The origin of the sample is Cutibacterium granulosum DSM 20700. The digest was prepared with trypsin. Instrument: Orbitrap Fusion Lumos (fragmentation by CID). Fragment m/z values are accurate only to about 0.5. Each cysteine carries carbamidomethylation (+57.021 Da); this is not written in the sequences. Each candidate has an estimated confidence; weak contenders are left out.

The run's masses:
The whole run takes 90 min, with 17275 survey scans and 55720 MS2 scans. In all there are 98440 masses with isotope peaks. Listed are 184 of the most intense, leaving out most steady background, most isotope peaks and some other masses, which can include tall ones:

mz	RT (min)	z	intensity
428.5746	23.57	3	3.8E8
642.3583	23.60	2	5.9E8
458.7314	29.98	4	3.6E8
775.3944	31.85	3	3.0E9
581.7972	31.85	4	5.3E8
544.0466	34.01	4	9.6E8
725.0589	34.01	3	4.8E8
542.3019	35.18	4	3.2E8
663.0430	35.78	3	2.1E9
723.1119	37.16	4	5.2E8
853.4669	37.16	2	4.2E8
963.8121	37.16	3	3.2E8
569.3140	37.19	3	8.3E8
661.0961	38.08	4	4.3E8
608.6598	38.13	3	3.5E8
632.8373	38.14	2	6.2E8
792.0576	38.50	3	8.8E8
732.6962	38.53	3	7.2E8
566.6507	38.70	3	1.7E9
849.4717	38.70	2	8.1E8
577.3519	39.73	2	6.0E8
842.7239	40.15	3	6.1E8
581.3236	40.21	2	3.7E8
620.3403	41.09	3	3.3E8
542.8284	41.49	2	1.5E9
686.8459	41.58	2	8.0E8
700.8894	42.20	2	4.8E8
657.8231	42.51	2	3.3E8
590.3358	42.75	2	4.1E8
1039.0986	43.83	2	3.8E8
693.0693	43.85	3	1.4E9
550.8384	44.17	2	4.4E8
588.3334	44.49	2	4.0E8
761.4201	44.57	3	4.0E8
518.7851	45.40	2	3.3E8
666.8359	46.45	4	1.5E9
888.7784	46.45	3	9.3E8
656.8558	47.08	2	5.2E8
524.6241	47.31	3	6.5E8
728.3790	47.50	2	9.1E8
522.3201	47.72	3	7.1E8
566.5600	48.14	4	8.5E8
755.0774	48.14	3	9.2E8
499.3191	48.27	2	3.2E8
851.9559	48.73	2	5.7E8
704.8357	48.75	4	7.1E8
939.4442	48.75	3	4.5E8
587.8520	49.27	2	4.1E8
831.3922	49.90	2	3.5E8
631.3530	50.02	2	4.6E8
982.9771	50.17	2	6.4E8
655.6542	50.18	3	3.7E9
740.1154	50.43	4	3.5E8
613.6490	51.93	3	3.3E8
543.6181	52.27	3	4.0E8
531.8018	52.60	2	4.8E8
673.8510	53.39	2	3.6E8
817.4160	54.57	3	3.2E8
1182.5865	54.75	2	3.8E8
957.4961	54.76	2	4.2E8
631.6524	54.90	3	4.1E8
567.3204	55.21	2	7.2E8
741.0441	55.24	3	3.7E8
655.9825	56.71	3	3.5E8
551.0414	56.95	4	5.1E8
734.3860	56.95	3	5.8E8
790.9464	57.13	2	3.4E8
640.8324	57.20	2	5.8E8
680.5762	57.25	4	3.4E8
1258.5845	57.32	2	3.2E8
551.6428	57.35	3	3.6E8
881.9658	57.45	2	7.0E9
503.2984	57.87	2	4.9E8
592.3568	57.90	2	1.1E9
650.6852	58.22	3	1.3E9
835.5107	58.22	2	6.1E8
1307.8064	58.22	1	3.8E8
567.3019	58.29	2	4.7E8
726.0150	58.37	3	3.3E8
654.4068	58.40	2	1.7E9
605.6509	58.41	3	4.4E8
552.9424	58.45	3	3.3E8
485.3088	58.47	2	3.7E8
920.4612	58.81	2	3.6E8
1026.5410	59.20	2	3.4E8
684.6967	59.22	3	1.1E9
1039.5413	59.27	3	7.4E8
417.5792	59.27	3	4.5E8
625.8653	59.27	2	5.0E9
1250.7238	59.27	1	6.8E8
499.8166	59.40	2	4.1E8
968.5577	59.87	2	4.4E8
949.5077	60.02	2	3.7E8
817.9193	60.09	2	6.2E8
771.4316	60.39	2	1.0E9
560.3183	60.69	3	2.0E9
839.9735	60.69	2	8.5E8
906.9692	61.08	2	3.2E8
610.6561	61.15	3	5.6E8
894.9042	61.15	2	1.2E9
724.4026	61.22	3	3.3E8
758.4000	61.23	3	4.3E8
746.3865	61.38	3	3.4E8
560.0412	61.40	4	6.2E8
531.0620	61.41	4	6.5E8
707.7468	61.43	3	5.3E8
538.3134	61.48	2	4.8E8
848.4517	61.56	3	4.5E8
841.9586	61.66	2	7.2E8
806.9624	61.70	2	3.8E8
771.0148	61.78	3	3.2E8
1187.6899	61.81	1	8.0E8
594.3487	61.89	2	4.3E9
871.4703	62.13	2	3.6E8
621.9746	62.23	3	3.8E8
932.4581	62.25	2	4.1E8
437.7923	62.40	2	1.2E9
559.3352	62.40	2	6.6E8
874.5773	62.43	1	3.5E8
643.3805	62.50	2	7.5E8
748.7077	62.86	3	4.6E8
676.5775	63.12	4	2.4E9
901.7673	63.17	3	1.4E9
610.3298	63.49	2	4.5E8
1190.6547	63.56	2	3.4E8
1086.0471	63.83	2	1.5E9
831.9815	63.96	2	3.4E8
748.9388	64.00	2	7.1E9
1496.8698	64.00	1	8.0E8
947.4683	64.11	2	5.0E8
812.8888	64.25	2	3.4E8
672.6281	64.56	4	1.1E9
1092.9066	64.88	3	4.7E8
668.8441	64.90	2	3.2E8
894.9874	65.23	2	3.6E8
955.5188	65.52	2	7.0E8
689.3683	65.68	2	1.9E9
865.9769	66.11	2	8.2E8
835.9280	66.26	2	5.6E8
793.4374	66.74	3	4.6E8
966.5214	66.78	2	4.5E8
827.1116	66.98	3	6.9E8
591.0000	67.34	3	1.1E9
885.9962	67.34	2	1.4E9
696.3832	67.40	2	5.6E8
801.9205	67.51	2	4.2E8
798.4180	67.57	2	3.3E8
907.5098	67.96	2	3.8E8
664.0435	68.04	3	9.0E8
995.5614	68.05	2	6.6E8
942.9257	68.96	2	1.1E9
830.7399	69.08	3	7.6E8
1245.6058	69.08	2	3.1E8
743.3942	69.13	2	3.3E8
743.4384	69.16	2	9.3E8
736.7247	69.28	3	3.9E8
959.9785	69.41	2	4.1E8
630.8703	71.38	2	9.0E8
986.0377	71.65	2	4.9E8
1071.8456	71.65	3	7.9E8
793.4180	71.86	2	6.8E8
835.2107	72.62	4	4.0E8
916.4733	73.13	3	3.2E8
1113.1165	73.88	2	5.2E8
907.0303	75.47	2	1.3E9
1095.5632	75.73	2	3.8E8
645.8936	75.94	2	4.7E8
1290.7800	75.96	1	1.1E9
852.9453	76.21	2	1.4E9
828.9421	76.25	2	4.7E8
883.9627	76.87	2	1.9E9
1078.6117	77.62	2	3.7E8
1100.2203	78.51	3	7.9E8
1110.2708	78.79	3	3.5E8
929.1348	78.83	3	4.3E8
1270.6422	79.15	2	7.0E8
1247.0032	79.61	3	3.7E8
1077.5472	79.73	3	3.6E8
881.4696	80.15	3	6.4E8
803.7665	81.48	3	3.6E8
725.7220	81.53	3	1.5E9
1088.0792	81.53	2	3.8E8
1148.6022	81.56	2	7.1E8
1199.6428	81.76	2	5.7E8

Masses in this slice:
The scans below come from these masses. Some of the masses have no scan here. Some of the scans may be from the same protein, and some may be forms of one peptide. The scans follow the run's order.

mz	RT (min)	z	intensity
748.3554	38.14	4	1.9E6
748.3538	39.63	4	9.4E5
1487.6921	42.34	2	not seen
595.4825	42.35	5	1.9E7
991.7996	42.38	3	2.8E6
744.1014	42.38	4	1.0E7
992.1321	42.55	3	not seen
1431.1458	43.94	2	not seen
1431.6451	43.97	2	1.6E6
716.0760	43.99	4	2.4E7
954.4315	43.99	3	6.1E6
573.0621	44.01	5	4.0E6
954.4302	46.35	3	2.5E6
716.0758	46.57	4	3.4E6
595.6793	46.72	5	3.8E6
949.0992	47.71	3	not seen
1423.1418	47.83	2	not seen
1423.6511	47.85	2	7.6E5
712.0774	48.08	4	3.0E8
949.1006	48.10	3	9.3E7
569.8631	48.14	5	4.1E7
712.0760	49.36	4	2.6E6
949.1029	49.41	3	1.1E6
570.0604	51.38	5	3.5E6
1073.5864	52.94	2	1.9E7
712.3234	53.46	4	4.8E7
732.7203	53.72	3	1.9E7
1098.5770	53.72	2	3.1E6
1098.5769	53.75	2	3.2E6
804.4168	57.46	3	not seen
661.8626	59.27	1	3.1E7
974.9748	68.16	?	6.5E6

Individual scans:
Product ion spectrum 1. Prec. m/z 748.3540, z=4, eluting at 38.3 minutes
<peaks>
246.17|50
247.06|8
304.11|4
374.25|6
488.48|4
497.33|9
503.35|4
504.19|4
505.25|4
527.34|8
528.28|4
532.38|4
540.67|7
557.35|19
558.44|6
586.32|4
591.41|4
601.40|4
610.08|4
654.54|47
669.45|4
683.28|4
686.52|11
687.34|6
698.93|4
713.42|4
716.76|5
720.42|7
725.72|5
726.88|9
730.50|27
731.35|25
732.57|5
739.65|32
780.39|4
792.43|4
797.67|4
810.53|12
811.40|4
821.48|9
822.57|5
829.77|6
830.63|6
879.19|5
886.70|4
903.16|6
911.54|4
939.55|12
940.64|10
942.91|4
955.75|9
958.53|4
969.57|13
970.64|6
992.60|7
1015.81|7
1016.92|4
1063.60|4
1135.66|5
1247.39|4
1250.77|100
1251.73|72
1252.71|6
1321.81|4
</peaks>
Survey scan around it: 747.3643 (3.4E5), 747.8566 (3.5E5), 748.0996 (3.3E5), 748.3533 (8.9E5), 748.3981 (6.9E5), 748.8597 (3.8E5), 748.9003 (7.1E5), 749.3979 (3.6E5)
Call: HM[+15.9949]TIWGNHSSTQYPDLFHTEVCGKK as its M+1 isotope
ID confidence: 0.98
Lower-ranked matches: -
From: Malate dehydrogenase (H641_08667, U1GAN0)
Annotation: b8++ = 497.33, y5 = 591.41, b12++ = 698.93, y6 = 720.42, b13++ = 780.39, y13++ = 797.67, y7 = 821.48, y7 13C = 822.57, y16++ = 955.75, y8 = 958.53, b19++ = 1135.66

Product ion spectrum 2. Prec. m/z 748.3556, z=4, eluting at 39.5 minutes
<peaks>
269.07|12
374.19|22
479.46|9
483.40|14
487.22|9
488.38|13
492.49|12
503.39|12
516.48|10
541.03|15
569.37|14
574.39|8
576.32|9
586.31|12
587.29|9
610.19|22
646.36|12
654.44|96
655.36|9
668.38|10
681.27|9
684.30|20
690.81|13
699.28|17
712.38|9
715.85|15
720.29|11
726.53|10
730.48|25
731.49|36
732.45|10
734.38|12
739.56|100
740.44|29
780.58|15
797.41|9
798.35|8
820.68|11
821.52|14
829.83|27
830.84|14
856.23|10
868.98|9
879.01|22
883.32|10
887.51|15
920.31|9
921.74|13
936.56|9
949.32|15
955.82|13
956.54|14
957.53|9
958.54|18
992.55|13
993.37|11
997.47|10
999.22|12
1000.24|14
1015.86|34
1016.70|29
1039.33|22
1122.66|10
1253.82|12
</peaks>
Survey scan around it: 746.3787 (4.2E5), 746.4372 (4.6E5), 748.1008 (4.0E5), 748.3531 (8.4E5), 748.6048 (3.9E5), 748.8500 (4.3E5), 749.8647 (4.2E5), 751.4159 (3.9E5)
Call: HM[+15.9949]TIWGNHSSTQYPDLFHTEVCGKK as its M+1 isotope
ID confidence: 0.75
Lower-ranked matches: HMTIW[+15.9949]GNHSSTQYPDLFHTEVCGKK as its M+1 isotope, probability 0.05; HM[+15.9949]TIWGNHSSTQ[+0.9840]YPDLFHTEVCGKK, probability 0.05; anything else, probability 0.15
From: Malate dehydrogenase (H641_08667, U1GAN0)
Annotation under the best match: b9++ = 541.03, y12++ = 715.85, y6 = 720.29, b13++ = 780.58, y13++ = 797.41, y7 = 821.52, b7 = 856.23, y22+++ = 868.98, y16++ = 955.82, y8 = 958.54, y17++ = 999.22

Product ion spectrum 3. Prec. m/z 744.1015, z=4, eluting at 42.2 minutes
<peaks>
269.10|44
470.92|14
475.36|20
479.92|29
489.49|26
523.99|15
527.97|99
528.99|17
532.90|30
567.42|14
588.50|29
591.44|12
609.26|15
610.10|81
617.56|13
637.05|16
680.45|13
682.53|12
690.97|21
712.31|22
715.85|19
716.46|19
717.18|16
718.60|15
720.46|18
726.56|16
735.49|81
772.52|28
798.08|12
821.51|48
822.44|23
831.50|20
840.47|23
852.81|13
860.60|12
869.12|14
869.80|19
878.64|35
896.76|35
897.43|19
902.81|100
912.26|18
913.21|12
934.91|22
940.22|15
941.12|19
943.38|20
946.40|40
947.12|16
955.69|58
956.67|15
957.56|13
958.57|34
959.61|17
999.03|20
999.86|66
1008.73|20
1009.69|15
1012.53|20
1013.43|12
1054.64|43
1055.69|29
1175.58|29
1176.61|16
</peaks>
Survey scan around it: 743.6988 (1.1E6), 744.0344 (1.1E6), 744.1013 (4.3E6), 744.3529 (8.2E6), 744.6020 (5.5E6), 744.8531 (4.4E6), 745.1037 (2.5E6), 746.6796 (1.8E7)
Call: HMTIWGNHSSTQYPDLFHTEVCGKK
ID confidence: 0.99
Lower-ranked matches: -
From: Malate dehydrogenase (H641_08667, U1GAN0)
Annotation: b2 = 269.10, y4-NH3 = 475.36, y8++ = 479.92, b8++ = 489.49, b9++ = 532.90, y5 = 591.44, y10++ = 610.10, b12++ = 690.97, y12++ = 715.85, b18+++ = 718.60, y6 = 720.46, b6 = 726.56, b13++ = 772.52, y7 = 821.51, y7 13C = 822.44, b7 = 840.47, b15++ = 878.64, y23+++ = 902.81, y15++ = 912.26, b16++ = 934.91, b24+++ = 943.38, y24+++ = 946.40, y16++ = 955.69, y8 = 958.57, y8 13C = 959.61, y17++ = 999.03, b17++ = 1008.73

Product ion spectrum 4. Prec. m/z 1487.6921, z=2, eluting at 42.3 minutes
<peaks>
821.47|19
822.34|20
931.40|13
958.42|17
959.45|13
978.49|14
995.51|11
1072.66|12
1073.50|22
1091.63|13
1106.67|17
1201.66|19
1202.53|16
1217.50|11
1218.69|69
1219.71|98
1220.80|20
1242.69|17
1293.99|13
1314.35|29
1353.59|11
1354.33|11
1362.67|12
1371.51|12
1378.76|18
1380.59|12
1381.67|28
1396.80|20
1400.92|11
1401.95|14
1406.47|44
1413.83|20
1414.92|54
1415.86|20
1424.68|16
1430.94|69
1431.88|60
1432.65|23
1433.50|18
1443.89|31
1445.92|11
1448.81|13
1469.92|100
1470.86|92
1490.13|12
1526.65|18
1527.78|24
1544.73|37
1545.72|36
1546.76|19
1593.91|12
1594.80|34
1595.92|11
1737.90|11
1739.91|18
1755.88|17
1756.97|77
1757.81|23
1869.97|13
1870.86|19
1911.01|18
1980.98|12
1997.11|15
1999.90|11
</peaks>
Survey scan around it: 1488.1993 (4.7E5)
Call: HMTIWGN[+0.9840]HSSTQYPDLFHTEVCGKK
ID confidence: 0.40
Lower-ranked matches: HMTIWGNHSSTQ[+0.9840]YPDLFHTEVCGKK, probability 0.30; anything else, probability 0.30
From: Malate dehydrogenase (H641_08667, U1GAN0), if the peptide is right
Annotation under the best match: y7 = 821.47, y8 = 958.42, y8 13C = 959.45, b8 = 978.49, y10-NH3 = 1201.66, y10-NH3 13C = 1202.53, y10 = 1218.69, b12 = 1381.67, b24++ = 1414.92, y12 = 1430.94, y12 13C = 1431.88, b13-H2O = 1526.65, b13-NH3 = 1527.78, b13 = 1544.73, b13 13C = 1545.72, y13 = 1593.91, b15 = 1756.97, b15 13C = 1757.81, b16 = 1869.97, y17 = 1997.11, b17-NH3 = 1999.90

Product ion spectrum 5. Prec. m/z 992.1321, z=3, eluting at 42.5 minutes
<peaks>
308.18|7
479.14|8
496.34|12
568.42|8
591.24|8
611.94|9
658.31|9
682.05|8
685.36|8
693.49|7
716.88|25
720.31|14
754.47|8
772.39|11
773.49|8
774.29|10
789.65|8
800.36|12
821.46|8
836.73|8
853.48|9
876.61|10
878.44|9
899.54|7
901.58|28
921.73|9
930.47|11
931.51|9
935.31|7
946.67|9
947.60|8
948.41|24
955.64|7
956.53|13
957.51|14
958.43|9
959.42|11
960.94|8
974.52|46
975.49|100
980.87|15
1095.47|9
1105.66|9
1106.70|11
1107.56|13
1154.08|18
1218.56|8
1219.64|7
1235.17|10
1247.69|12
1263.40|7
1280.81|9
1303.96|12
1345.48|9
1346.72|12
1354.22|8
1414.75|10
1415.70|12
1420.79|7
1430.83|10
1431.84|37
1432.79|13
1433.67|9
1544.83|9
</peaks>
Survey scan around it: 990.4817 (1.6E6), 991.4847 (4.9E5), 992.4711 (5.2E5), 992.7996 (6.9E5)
Call: HMTIWGNHSSTQYPDLFHTEVCGKK as its M+1 isotope
ID confidence: 0.85
Lower-ranked matches: anything else, probability 0.15
From: Malate dehydrogenase (H641_08667, U1GAN0)
Annotation: y5 = 591.24, b12-H2O++ = 682.05, y6 = 720.31, b13++ = 772.39, y7 = 821.46, b15++ = 878.44, b16++ = 935.31, y16++ = 955.64, b8-H2O = 959.42, y9 = 1105.66, y10 = 1218.56, y10 13C = 1219.64, y12 = 1430.83

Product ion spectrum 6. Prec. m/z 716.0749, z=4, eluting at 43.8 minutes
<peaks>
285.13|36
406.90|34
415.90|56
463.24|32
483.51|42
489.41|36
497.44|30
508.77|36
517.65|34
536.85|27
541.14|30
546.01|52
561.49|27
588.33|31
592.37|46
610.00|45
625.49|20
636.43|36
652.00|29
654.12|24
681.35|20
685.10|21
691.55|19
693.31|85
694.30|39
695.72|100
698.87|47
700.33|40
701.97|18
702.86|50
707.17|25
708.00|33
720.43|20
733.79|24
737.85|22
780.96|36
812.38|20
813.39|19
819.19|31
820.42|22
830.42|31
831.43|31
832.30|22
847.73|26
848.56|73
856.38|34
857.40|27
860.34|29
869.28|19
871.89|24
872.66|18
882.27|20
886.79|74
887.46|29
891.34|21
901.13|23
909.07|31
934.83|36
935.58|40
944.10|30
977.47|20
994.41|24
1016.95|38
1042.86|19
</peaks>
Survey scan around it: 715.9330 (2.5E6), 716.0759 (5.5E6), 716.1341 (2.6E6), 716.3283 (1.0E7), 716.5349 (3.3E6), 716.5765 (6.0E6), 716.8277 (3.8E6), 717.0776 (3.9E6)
Call: HM[+15.9949]TIWGNHSSTQYPDLFHTEVCGK
ID confidence: 0.99
Lower-ranked matches: -
From: Malate dehydrogenase (H641_08667, U1GAN0)
Annotation: b2 = 285.13, y7++ = 415.90, y4 = 463.24, y12+++ or y8++ = 489.41, b8++ = 497.44, y5 = 592.37, y11++ = 652.00, y6 = 693.31, y6 13C = 694.30, b12++ = 698.87, y12++ = 733.79, y7-H2O = 812.38, y7 = 830.42, b7 = 856.38, b15++ or b22+++ = 886.79, y15++ = 891.34, y23+++ = 909.07, y16++ = 934.83, y8 = 977.47, b17++ = 1016.95

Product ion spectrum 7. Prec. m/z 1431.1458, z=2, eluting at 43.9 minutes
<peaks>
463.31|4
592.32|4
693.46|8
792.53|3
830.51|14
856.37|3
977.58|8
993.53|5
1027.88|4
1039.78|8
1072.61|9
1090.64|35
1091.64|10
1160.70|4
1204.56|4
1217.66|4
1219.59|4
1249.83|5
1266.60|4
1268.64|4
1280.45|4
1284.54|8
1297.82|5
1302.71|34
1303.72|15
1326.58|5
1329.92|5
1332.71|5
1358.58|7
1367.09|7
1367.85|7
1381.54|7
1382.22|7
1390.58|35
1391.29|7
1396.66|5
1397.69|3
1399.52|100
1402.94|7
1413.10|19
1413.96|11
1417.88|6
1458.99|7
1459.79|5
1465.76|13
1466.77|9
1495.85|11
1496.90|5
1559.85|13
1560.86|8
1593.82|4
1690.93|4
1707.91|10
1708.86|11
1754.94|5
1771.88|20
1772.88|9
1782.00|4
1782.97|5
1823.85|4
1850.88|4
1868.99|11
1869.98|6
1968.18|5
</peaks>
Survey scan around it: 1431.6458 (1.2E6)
The same neutral mass as scan 6, at another charge and at about the same time. The peaks in common include scan 6's b7, y4, y5, y6, y7 and y8.
Call: HM[+15.9949]TIWGNHSSTQYPDLFHTEVCGK
ID confidence: 0.99
Lower-ranked matches: -
From: Malate dehydrogenase (H641_08667, U1GAN0)
Annotation: y4 = 463.31, y5 = 592.32, y6 = 693.46, y7 = 830.51, b7 = 856.37, y8 = 977.58, b8 = 993.53, y9-H2O = 1072.61, y9 = 1090.64, y9 13C = 1091.64, b11 = 1268.64, y11 = 1302.71, y11 13C = 1303.72, b12 = 1396.66, b12 13C = 1397.69, y12 = 1465.76, y12 13C = 1466.77, b13 = 1559.85, b13 13C = 1560.86, y13 = 1593.82, b15-NH3 = 1754.94, b15 = 1771.88, b15 13C = 1772.88, y15 = 1782.00, y15 13C = 1782.97, y16-H2O = 1850.88, y16 = 1868.99, y16 13C = 1869.98

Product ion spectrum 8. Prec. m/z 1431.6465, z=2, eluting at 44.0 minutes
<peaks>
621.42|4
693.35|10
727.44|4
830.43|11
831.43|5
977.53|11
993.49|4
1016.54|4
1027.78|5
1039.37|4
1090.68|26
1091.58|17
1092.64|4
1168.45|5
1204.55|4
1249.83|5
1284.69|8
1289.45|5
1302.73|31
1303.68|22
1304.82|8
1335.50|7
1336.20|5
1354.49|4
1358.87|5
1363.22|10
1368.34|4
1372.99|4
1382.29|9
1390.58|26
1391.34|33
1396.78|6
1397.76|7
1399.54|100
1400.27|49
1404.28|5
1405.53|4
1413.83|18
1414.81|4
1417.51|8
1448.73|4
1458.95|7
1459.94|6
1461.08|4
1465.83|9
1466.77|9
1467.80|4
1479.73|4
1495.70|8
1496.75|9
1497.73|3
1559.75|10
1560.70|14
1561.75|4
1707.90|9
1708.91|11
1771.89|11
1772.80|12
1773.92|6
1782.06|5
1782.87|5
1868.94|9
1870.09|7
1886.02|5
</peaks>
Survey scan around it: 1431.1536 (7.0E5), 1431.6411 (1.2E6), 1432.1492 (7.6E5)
Call: HM[+15.9949]TIWGN[+0.9840]HSSTQYPDLFHTEVCGK
ID confidence: 0.35
Lower-ranked matches: HM[+15.9949]TIWGNHSSTQYPDLFHTEVCGK as its M+1 isotope, probability 0.35; HM[+15.9949]TIWGNHSSTQ[+0.9840]YPDLFHTEVCGK, probability 0.15
From: Malate dehydrogenase (H641_08667, U1GAN0)
Annotation under the best match: y6 = 693.35, y7 = 830.43, y7 13C = 831.43, y8 = 977.53, y9 = 1090.68, y9 13C = 1091.58, b10 = 1168.45, y11-H2O = 1284.69, y11 = 1302.73, y11 13C = 1303.68, y23++ = 1363.22, b12 = 1397.76, y12-NH3 = 1448.73, y12 = 1465.83, y12 13C = 1466.77, b13 = 1560.70, b13 13C = 1561.75, y16 = 1868.94, y16 13C = 1870.09, b16 = 1886.02

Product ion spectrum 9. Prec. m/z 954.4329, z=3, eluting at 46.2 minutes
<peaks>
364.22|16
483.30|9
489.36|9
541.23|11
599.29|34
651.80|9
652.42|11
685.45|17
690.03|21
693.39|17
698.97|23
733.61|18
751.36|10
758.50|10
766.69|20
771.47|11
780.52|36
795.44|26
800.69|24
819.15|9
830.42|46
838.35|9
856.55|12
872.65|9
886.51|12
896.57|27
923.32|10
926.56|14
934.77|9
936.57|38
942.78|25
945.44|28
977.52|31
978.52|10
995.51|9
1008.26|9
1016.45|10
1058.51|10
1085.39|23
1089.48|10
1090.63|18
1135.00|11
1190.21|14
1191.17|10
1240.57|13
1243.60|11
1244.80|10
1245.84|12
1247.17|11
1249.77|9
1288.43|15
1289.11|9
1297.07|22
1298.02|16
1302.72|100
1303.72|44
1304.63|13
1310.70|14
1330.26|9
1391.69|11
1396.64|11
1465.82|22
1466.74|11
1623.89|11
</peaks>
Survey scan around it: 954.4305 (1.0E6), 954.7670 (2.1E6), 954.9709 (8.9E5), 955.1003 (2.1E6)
Same neutral mass as scan 7, in a different charge state, but 2 min later. Recurring here: scan 7's b7, b12, y6, y7, y8, y9, y11 and y12.
Call: HM[+15.9949]TIWGNHSSTQYPDLFHTEVCGK
ID confidence: 0.90
Lower-ranked matches: HMTIW[+15.9949]GNHSSTQYPDLFHTEVCGK, probability 0.05
From: Malate dehydrogenase (H641_08667, U1GAN0)
Annotation under the best match: y3 = 364.22, y8++ or y12+++ = 489.36, b5 = 685.45, b12-H2O++ = 690.03, y6 = 693.39, b12++ = 698.97, y12++ = 733.61, b13-H2O++ = 771.47, b13++ = 780.52, b20+++ = 800.69, y7 = 830.42, b7 = 856.55, b15++ = 886.51, y8 = 977.52, y8 13C = 978.52, b17++ = 1016.45, b18++ = 1085.39, y9 = 1090.63, b21++ = 1249.77, y22++ = 1289.11, y11 = 1302.72, y11 13C = 1303.72, b12 = 1396.64, y12 = 1465.82, y12 13C = 1466.74

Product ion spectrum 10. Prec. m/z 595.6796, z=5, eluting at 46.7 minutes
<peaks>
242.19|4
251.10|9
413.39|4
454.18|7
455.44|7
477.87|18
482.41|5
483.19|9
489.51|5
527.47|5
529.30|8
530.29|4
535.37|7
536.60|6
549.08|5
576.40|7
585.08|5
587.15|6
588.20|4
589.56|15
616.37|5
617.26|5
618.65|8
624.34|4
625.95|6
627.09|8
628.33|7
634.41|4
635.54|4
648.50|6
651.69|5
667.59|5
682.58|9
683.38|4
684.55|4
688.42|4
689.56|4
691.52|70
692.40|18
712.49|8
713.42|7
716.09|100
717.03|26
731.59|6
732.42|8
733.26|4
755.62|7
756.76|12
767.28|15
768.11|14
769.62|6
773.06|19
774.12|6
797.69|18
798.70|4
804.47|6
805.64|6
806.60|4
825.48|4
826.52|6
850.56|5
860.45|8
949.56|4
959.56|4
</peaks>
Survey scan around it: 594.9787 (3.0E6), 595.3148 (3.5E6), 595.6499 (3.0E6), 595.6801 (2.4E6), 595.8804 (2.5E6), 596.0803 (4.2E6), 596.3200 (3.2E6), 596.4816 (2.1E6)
Call: HMTIWGN[+0.9840]HSSTQYPDLFHTEVCGKK
ID confidence: 0.40
Lower-ranked matches: HMTIWGNHSSTQ[+0.9840]YPDLFHTEVCGKK, probability 0.35; anything else, probability 0.25
From: Malate dehydrogenase (H641_08667, U1GAN0), if the peptide is right
Annotation under the best match: b2-H2O = 251.10, y12+++ = 477.87, b4 = 483.19, b12-H2O++ = 682.58, b12++ = 691.52, y12++ = 716.09, b13++ = 773.06, y13++ = 797.69

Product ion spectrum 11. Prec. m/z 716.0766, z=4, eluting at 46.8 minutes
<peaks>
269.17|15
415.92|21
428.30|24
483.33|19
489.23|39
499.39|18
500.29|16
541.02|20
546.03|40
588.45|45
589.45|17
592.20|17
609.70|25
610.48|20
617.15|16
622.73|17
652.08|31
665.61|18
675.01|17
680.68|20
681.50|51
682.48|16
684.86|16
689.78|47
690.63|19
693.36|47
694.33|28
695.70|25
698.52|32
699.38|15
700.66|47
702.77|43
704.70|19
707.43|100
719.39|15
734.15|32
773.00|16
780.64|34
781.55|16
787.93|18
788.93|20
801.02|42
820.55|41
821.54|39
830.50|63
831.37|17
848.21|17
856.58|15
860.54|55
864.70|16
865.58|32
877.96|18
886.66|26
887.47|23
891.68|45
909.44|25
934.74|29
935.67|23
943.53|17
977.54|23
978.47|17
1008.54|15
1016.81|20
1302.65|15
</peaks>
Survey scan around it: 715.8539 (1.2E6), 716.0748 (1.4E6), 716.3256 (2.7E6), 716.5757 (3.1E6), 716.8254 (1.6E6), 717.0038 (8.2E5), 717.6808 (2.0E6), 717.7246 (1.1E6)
Same neutral mass as scan 7, at another charge, but 3 min later. Recurring here: scan 7's y5, y6, y7, y8 and y11.
Call: HM[+15.9949]TIWGNHSSTQYPDLFHTEVCGK
ID confidence: 0.98
Lower-ranked matches: -
From: Malate dehydrogenase (H641_08667, U1GAN0)
Annotation: y7++ = 415.92, y8++ or y12+++ = 489.23, b4 = 499.39, b9++ = 541.02, y9++ = 546.03, y5 = 592.20, y11++ = 652.08, b12-H2O++ = 689.78, y6 = 693.36, y6 13C = 694.33, y18+++ = 707.43, b13++ = 780.64, y7 = 830.50, y7 13C = 831.37, y14++ = 848.21, b15++ = 886.66, y15++ = 891.68, y8 = 977.54, y8 13C = 978.47, b17++ = 1016.81, y11 = 1302.65

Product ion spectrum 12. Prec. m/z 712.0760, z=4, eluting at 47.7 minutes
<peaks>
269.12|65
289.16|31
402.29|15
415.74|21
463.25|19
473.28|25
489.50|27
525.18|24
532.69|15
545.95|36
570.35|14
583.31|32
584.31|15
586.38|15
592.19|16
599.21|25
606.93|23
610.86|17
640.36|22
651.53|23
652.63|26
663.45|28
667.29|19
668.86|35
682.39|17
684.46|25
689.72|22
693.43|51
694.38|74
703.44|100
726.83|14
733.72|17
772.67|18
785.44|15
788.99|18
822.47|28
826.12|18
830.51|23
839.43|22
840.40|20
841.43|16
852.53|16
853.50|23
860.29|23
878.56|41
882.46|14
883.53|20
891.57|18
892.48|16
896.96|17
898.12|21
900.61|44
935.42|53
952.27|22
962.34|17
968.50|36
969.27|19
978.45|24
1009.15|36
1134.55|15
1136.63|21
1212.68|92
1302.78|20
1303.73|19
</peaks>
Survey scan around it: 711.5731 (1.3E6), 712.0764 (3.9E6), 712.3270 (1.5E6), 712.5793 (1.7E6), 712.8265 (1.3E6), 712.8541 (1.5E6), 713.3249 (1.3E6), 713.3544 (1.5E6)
Compared with scan 6, this peptide measures about 16.00 Da lighter. Shared peaks include that scan's y4, y5, y6, y7, y7++, y12++ and y15++. Shifted by that mass: scan 6's b2 to 269.12.
Call: HMTIWGNHSSTQYPDLFHTEVCGK
ID confidence: 0.99
Lower-ranked matches: -
From: Malate dehydrogenase (H641_08667, U1GAN0)
Annotation: b2 = 269.12, y7++ = 415.74, y4 = 463.25, y9++ = 545.95, y5 = 592.19, y6 = 693.43, y12++ = 733.72, b13++ = 772.67, y7 = 830.51, b15++ = 878.56, y15++ = 891.57, b23+++ = 900.61, b10-NH3 = 1134.55, y11 = 1302.78, y11 13C = 1303.73

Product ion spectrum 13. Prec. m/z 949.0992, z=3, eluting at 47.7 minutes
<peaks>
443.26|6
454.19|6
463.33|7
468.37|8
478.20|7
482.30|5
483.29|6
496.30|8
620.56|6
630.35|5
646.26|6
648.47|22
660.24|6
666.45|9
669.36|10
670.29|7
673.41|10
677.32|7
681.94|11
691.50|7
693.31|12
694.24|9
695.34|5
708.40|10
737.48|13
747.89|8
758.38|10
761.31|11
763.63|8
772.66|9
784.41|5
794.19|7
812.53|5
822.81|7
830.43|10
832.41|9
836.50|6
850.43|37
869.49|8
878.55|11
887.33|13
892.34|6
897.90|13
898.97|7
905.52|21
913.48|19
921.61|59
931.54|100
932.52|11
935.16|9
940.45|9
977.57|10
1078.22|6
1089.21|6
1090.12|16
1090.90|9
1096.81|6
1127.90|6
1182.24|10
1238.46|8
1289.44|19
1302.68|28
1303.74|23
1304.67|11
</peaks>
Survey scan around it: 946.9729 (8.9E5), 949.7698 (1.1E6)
Same neutral mass as scan 12, in a different charge state and at about the same time. Recurring here: that scan's b13++, b15++, y4, y6, y7 and y11.
Call: HMTIWGNHSSTQYPDLFHTEVCGK
ID confidence: 0.99
Lower-ranked matches: -
From: Malate dehydrogenase (H641_08667, U1GAN0)
Annotation: y4 = 463.33, b4 = 483.29, b5 = 669.36, b12-H2O++ = 681.94, y6 = 693.31, b6-H2O = 708.40, b13++ = 772.66, y7 = 830.43, b15-H2O++ = 869.49, b15++ = 878.55, y16++ or b16++ = 935.16, y8 or b8 = 977.57, y19++ = 1089.21, b19++ = 1127.90, y20++ = 1182.24, y21++ = 1238.46, y22++ = 1289.44, y11 = 1302.68, y11 13C = 1303.74

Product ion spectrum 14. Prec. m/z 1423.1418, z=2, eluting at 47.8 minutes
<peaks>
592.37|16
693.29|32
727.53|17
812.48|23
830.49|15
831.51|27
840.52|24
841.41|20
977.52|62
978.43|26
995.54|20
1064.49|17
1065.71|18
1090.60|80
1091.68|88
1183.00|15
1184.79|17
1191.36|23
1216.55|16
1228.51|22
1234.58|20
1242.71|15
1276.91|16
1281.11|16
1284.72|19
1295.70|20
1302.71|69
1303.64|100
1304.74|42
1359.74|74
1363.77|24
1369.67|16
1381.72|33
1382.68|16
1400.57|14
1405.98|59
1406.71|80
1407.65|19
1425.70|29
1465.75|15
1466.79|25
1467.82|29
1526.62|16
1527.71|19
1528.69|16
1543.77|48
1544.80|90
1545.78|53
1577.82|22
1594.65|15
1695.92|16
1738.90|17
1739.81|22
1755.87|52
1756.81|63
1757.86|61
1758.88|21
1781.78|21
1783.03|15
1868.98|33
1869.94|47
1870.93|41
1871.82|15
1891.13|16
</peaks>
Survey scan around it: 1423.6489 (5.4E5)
Same neutral mass as scan 12, at another charge and at about the same time. Recurring here: that scan's y5, y6, y7 and y11.
Call: HMTIWGNHSSTQYPDLFHTEVCGK
ID confidence: 0.90
Lower-ranked matches: -
From: Malate dehydrogenase (H641_08667, U1GAN0)
Annotation: y5 = 592.37, y6 = 693.29, a7 or y7-H2O = 812.48, y7 = 830.49, b7 = 840.52, y8 or b8 = 977.52, b9 = 1064.49, y9 = 1090.60, b11-H2O = 1234.58, y11-H2O = 1284.72, y11 = 1302.71, b12-NH3 = 1363.77, y12 = 1465.75, b13 = 1543.77, b15-NH3 = 1738.90, b15-NH3 13C = 1739.81, b15 = 1755.87, b15 13C = 1756.81, y15 = 1781.78, y16 = 1868.98, y16 13C = 1869.94

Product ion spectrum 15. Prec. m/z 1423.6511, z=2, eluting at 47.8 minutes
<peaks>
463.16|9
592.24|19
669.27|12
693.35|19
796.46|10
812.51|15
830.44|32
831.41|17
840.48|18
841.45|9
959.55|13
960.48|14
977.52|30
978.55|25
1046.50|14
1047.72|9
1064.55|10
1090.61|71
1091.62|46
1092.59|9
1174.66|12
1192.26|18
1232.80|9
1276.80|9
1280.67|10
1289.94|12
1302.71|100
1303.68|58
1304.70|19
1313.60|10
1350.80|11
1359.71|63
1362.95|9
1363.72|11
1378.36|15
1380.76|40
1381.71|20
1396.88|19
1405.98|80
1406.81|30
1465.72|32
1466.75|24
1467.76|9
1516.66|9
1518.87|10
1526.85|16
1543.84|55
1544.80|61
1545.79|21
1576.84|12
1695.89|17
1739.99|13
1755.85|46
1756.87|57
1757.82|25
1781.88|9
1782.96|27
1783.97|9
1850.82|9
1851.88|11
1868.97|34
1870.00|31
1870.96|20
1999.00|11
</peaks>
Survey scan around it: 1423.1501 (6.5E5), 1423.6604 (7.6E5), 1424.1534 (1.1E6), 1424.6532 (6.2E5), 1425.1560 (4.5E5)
Against scan 13, this peptide measures about 1.01 Da heavier. The peaks in common include that scan's b5, y6, y7, y11 and y22++.
Call: HMTIWGN[+0.9840]HSSTQYPDLFHTEVCGK
ID confidence: 0.60
Lower-ranked matches: HMTIWGNHSSTQYPDLFHTEVCGK as its M+1 isotope, probability 0.30; anything else, probability 0.10
From: Malate dehydrogenase (H641_08667, U1GAN0)
Annotation under the best match: y5 = 592.24, b5 = 669.27, y6 = 693.35, y7-H2O = 812.51, y7 = 830.44, y7 13C = 831.41, b7 = 841.45, y8-H2O = 959.55, b8-H2O or y8-NH3 = 960.48, y8 = 977.52, b8 = 978.55, y9 = 1090.61, y9 13C = 1091.62, y22-H2O++ = 1280.67, y22++ = 1289.94, y11 = 1302.71, y11 13C = 1303.68, b23++ = 1350.80, b12-H2O = 1363.72, b12 = 1381.71, y12 = 1465.72, y12 13C = 1466.75, b13 = 1544.80, b13 13C = 1545.79, y13-NH3 = 1576.84, b15 = 1756.87, b15 13C = 1757.82, y15 = 1781.88, y16 = 1868.97, b17-H2O = 1999.00

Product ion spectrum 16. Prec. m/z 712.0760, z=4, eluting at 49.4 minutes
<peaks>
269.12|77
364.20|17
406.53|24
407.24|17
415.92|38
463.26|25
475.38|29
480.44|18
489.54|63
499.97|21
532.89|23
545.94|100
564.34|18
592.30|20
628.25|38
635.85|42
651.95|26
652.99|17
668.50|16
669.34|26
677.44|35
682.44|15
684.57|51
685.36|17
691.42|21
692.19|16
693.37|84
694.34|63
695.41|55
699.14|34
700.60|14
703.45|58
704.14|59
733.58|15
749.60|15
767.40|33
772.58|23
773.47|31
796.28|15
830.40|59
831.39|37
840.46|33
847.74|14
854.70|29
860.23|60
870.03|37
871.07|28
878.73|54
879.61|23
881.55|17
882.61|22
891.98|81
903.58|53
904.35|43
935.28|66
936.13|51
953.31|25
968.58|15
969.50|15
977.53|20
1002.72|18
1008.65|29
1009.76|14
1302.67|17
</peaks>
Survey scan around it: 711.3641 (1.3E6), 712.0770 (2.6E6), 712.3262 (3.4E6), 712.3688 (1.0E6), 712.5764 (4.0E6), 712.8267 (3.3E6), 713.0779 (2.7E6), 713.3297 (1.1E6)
Same precursor as scan 12, but 2 min later. The peaks in common include scan 12's y4, y5, y6, y7, y7++, y9++, y11 and y12++.
Call: HMTIWGNHSSTQYPDLFHTEVCGK
ID confidence: 0.99
Lower-ranked matches: -
From: Malate dehydrogenase (H641_08667, U1GAN0)
Annotation: b2 = 269.12, y3 = 364.20, y7++ = 415.92, y4 = 463.26, b9++ = 532.89, y9++ = 545.94, y5 = 592.30, y11++ = 651.95, b5 = 669.34, y6 = 693.37, y12++ = 733.58, b13++ = 772.58, y7 = 830.40, y7 13C = 831.39, b7 = 840.46, y14++ = 847.74, b15++ = 878.73, b22+++ = 881.55, y15-H2O++ = 882.61, y23+++ = 903.58, y16++ or b16++ = 935.28, y8 or b8 = 977.53, b17++ = 1008.65, y11 = 1302.67

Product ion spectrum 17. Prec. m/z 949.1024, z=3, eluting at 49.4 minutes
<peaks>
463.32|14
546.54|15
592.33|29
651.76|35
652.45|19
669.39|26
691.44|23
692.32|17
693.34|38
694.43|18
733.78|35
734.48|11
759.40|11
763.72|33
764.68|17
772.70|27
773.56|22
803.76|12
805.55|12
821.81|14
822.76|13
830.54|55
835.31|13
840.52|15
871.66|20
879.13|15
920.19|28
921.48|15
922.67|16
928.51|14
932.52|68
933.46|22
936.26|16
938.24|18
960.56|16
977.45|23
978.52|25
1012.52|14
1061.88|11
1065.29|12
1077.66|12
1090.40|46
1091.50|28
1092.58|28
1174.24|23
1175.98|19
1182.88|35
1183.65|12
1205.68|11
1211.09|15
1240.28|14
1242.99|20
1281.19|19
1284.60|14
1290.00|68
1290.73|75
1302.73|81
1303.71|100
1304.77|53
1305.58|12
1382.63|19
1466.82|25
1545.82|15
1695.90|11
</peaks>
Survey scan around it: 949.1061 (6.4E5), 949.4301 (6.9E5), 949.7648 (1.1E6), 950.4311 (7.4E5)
Same precursor as scan 13, but 2 min later. Shared peaks include scan 13's b5, b13++, y4, y6, y7 and y11.
Call: HMTIWGNHSSTQYPDLFHTEVCGK
ID confidence: 0.90
Lower-ranked matches: -
From: Malate dehydrogenase (H641_08667, U1GAN0)
Annotation: y4 = 463.32, y5 = 592.33, y11++ = 651.76, b5 = 669.39, y6 = 693.34, y6 13C = 694.43, y12++ = 733.78, b13++ = 772.70, y7 = 830.54, b7 = 840.52, y8 or b8 = 977.45, y9 = 1090.40, y9 13C = 1091.50, y10 = 1205.68, y11-H2O = 1284.60, y11 = 1302.73

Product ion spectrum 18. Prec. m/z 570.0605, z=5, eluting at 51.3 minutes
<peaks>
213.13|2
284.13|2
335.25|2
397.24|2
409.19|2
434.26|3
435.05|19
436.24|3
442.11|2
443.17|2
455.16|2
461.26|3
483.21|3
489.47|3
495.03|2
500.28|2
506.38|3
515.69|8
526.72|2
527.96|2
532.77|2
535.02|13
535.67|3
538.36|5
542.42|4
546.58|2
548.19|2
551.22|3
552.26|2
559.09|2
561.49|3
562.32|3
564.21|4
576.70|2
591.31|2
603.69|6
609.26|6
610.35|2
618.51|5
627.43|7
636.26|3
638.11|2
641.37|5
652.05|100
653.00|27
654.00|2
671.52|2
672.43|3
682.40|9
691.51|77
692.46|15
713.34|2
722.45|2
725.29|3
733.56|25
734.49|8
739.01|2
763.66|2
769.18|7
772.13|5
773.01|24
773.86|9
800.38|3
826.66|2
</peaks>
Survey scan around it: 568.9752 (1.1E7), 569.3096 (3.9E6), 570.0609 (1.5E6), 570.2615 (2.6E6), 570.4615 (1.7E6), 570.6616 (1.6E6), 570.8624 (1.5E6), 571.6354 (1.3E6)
Against scan 17, this peptide measures about 0.98 Da heavier. Recurring here: that scan's b13++, y11++ and y12++.
Call: HMTIWGN[+0.9840]HSSTQYPDLFHTEVCGK
ID confidence: 0.50
Lower-ranked matches: HMTIWGNHSSTQ[+0.9840]YPDLFHTEVCGK, probability 0.15; anything else, probability 0.35
From: Malate dehydrogenase (H641_08667, U1GAN0), if the peptide is right
Annotation under the best match: b4 = 483.21, b13+++ = 515.69, y11++ = 652.05, b12-H2O++ = 682.40, b12++ = 691.51, y12++ = 733.56, b13++ = 773.01

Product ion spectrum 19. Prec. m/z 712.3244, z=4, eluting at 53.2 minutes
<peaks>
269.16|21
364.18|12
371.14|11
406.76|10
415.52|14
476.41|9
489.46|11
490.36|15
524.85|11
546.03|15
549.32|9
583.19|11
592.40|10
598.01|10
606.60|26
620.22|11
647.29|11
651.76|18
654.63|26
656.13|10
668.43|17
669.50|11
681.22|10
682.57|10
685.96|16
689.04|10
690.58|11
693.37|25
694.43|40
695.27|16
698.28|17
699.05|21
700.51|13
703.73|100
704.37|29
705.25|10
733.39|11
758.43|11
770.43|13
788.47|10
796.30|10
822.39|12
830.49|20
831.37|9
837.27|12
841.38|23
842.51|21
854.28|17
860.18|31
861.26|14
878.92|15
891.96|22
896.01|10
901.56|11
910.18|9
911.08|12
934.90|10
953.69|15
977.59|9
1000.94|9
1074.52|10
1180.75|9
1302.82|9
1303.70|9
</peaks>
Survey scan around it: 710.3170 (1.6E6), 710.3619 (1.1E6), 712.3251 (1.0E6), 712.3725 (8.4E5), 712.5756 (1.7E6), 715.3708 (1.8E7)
Against scan 17, this peptide measures about 0.98 Da heavier. Shared peaks include that scan's y5, y6, y7, y11 and y12++.
Call: HMTIWGN[+0.9840]HSSTQYPDLFHTEVCGK
ID confidence: 0.75
Lower-ranked matches: HMTIWGNHSSTQ[+0.9840]YPDLFHTEVCGK, probability 0.15
From: Malate dehydrogenase (H641_08667, U1GAN0)
Annotation under the best match: b2 = 269.16, y3 = 364.18, y9++ = 546.03, y5 = 592.40, y6 = 693.37, y12++ = 733.39, y7 = 830.49, y7 13C = 831.37, b7 = 841.38, y22+++ = 860.18, b15++ = 878.92, y16++ = 934.90, y8 = 977.59, y11 = 1302.82, y11 13C = 1303.70

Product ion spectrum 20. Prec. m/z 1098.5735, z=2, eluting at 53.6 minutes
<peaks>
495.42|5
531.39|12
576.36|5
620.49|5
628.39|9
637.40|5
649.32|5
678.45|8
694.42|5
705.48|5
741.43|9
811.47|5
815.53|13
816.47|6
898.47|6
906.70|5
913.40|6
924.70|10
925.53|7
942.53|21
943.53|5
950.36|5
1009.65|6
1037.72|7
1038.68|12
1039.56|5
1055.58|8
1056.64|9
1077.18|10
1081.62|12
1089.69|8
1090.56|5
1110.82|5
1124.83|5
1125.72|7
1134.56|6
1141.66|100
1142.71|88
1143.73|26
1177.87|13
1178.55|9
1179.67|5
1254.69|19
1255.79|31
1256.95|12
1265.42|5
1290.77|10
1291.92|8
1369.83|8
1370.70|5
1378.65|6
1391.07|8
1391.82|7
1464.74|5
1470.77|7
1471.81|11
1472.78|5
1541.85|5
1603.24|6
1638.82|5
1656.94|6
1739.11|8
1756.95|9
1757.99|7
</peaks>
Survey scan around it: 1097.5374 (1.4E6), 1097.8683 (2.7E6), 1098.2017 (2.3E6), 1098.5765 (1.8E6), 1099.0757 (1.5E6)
Call: ALIAATNATDIPNDHFAALTR
ID confidence: 0.99
Lower-ranked matches: -
From: Malate dehydrogenase (H641_08667, U1GAN0)
Annotation: y5 = 531.39, b7-H2O = 637.40, y6 = 678.45, y7 = 815.53, y7 13C = 816.47, b10 = 942.53, b10 13C = 943.53, b11-H2O = 1037.72, b11-NH3 = 1038.68, b11-NH3 13C = 1039.56, b11 = 1055.58, precursor-H2O++ = 1089.69, y10 = 1141.66, y10 13C = 1142.71, y11 = 1254.69, y12 = 1369.83, y12 13C = 1370.70, y13 = 1470.77, y14 = 1541.85, y15-NH3 = 1638.82, y16 = 1756.95, y16 13C = 1757.99

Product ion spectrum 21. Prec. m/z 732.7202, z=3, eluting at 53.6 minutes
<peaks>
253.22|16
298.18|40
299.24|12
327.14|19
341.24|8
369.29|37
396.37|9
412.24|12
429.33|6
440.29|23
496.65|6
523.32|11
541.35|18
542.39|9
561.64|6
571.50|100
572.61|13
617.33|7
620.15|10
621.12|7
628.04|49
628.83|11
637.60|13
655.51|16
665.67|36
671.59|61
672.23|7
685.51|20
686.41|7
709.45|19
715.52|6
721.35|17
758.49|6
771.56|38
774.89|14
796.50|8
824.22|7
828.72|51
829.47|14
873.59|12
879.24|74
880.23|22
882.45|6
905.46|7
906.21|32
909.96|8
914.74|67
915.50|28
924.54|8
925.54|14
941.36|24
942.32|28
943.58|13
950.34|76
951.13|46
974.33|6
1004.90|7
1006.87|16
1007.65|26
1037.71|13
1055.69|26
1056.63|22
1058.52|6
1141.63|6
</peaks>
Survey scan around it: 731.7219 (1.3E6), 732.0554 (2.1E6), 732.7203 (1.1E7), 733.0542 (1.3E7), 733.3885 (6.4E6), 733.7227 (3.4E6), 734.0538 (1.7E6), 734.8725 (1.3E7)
Call: ALIAATNATDIPNDHFAALTR
ID confidence: 0.90
Lower-ranked matches: -
From: Malate dehydrogenase (H641_08667, U1GAN0)
Annotation: b3 = 298.18, a4 = 341.24, b4 = 369.29, b5 = 440.29, b6-H2O = 523.32, b6 = 541.35, y10++ = 571.50, y11++ = 628.04, b7 = 655.51, y19+++ = 671.59, y12++ = 685.51, b8-NH3 or y20+++ = 709.45, y14++ = 771.56, y15++ = 828.72, y16++ = 879.24, y17-H2O++ = 905.46, y17++ = 914.74, b10-H2O = 924.54, y18++ = 950.34, y19++ = 1006.87, b11 = 1055.69, b11 13C = 1056.63, y10 = 1141.63

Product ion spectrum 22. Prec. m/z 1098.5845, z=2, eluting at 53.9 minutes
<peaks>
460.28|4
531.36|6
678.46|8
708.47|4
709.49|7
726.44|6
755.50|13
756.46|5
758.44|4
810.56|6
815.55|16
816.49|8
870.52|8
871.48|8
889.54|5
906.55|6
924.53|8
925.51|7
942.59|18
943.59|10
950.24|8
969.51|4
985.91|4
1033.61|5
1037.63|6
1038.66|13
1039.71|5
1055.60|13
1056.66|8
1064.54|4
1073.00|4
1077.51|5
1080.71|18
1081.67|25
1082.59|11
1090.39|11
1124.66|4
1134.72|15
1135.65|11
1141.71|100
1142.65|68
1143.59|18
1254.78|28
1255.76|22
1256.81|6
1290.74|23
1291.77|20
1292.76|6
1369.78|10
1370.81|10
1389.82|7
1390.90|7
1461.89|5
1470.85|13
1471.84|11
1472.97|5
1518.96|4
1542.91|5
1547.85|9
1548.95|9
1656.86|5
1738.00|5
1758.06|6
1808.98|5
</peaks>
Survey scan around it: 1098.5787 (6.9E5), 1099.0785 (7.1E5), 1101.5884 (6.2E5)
The same neutral mass as scan 21, at another charge and at about the same time. The peaks in common include that scan's b11, y10 and y18++.
Call: ALIAATNATDIPNDHFAALTR
ID confidence: 0.90
Lower-ranked matches: -
From: Malate dehydrogenase (H641_08667, U1GAN0)
Annotation: y4 = 460.28, y5 = 531.36, y6 = 678.46, b8-H2O = 708.47, b8-NH3 = 709.49, b8 = 726.44, b9-NH3 = 810.56, y7 = 815.55, y7 13C = 816.49, b10-H2O = 924.53, b10 = 942.59, b10 13C = 943.59, y18++ = 950.24, b11-H2O = 1037.63, b11-NH3 = 1038.66, b11-NH3 13C = 1039.71, b11 = 1055.60, b11 13C = 1056.66, b12-H2O = 1134.72, y10 = 1141.71, y10 13C = 1142.65, y11 = 1254.78, y11 13C = 1255.76, y12 = 1369.78, y12 13C = 1370.81, y13 = 1470.85, y13 13C = 1471.84, b15 = 1518.96

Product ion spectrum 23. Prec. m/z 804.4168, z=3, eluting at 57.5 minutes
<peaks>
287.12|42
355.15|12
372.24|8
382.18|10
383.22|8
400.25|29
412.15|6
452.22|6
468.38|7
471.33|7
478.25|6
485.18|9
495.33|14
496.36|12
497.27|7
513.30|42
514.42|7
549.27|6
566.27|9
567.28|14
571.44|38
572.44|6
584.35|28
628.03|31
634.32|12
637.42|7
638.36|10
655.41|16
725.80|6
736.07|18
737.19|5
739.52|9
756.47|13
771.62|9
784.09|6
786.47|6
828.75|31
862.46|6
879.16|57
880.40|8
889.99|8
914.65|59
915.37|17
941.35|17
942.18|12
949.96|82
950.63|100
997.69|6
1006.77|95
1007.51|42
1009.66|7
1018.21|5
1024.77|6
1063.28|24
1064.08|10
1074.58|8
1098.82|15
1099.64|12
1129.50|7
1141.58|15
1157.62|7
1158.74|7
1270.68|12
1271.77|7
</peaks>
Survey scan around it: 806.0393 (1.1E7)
Compared with scan 22, the neutral mass is about 215.07 Da heavier. Recurring here: that scan's y10 and y18++. Shifted by that mass: scan 22's b10 to 1157.62 (b12 here), b11 to 1270.68 (b13 here).
Call: TNALIAATNATDIPNDHFAALTR
ID confidence: 0.99
Lower-ranked matches: -
From: Malate dehydrogenase (H641_08667, U1GAN0)
Annotation: b3 = 287.12, y3-NH3 or a4 = 372.24, b4-H2O = 382.18, b4 = 400.25, b5-H2O = 495.33, b5 = 513.30, b5 13C = 514.42, b6-H2O = 566.27, b6-NH3 = 567.28, y10++ = 571.44, b6 = 584.35, y11++ = 628.03, b7-H2O = 637.42, b7-NH3 = 638.36, b7 = 655.41, y13++ = 736.07, b8 = 756.47, y14++ = 771.62, y15++ = 828.75, y16++ = 879.16, y17++ = 914.65, y18++ = 949.96, y19-H2O++ = 997.69, y19++ = 1006.77, y20++ = 1063.28, y21++ = 1098.82, y10 = 1141.58, b12 = 1157.62, b12 13C = 1158.74, b13 = 1270.68, b13 13C = 1271.77

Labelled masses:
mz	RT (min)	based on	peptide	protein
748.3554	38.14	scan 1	HM[+15.9949]TIWGNHSSTQYPDLFHTEVCGKK as its M+1 isotope	Malate dehydrogenase (U1GAN0)
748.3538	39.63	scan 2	HM[+15.9949]TIWGNHSSTQYPDLFHTEVCGKK as its M+1 isotope (modification uncertain)	Malate dehydrogenase (U1GAN0)
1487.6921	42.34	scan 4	HMTIWGN[+0.9840]HSSTQYPDLFHTEVCGKK (only a guess)	Malate dehydrogenase (U1GAN0), if the peptide is right
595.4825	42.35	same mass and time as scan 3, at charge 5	HMTIWGNHSSTQYPDLFHTEVCGKK	Malate dehydrogenase (U1GAN0)
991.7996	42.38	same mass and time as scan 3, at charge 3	HMTIWGNHSSTQYPDLFHTEVCGKK	Malate dehydrogenase (U1GAN0)
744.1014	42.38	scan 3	HMTIWGNHSSTQYPDLFHTEVCGKK	Malate dehydrogenase (U1GAN0)
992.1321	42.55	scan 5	HMTIWGNHSSTQYPDLFHTEVCGKK as its M+1 isotope	Malate dehydrogenase (U1GAN0)
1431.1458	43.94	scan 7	HM[+15.9949]TIWGNHSSTQYPDLFHTEVCGK	Malate dehydrogenase (U1GAN0)
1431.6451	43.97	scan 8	HM[+15.9949]TIWGN[+0.9840]HSSTQYPDLFHTEVCGK (uncertain)	Malate dehydrogenase (U1GAN0)
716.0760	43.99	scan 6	HM[+15.9949]TIWGNHSSTQYPDLFHTEVCGK	Malate dehydrogenase (U1GAN0)
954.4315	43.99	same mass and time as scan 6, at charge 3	HM[+15.9949]TIWGNHSSTQYPDLFHTEVCGK	Malate dehydrogenase (U1GAN0)
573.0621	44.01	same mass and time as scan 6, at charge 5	HM[+15.9949]TIWGNHSSTQYPDLFHTEVCGK	Malate dehydrogenase (U1GAN0)
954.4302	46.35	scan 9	HM[+15.9949]TIWGNHSSTQYPDLFHTEVCGK (site uncertain)	Malate dehydrogenase (U1GAN0)
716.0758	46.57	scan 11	HM[+15.9949]TIWGNHSSTQYPDLFHTEVCGK	Malate dehydrogenase (U1GAN0)
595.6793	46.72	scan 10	HMTIWGN[+0.9840]HSSTQYPDLFHTEVCGKK (only a guess)	Malate dehydrogenase (U1GAN0), if the peptide is right
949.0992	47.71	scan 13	HMTIWGNHSSTQYPDLFHTEVCGK	Malate dehydrogenase (U1GAN0)
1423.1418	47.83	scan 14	HMTIWGNHSSTQYPDLFHTEVCGK	Malate dehydrogenase (U1GAN0)
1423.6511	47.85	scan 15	HMTIWGN[+0.9840]HSSTQYPDLFHTEVCGK (uncertain)	Malate dehydrogenase (U1GAN0)
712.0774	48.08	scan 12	HMTIWGNHSSTQYPDLFHTEVCGK	Malate dehydrogenase (U1GAN0)
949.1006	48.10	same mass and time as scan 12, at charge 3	HMTIWGNHSSTQYPDLFHTEVCGK	Malate dehydrogenase (U1GAN0)
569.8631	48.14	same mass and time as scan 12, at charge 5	HMTIWGNHSSTQYPDLFHTEVCGK	Malate dehydrogenase (U1GAN0)
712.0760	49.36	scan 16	HMTIWGNHSSTQYPDLFHTEVCGK	Malate dehydrogenase (U1GAN0)
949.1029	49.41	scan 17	HMTIWGNHSSTQYPDLFHTEVCGK	Malate dehydrogenase (U1GAN0)
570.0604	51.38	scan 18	HMTIWGN[+0.9840]HSSTQYPDLFHTEVCGK (uncertain)	Malate dehydrogenase (U1GAN0), if the peptide is right
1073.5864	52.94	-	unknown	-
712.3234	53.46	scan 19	HMTIWGN[+0.9840]HSSTQYPDLFHTEVCGK (site uncertain)	Malate dehydrogenase (U1GAN0)
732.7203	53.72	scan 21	ALIAATNATDIPNDHFAALTR	Malate dehydrogenase (U1GAN0)
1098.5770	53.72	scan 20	ALIAATNATDIPNDHFAALTR	Malate dehydrogenase (U1GAN0)
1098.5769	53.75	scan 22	ALIAATNATDIPNDHFAALTR	Malate dehydrogenase (U1GAN0)
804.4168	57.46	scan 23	TNALIAATNATDIPNDHFAALTR	Malate dehydrogenase (U1GAN0)
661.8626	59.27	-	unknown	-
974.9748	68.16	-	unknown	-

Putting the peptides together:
- Scans 1, 2, 3, 5, 6, 7, 8, 9, 11, 12, 13, 14, 15, 16, 17, 19, 20, 21, 22 and 23: 4 peptides of Malate dehydrogenase (H641_08667, U1GAN0). These scans cover residues 146-168 and 191-215 of its 338 residues. Scans 4, 10 and 18 may belong here too.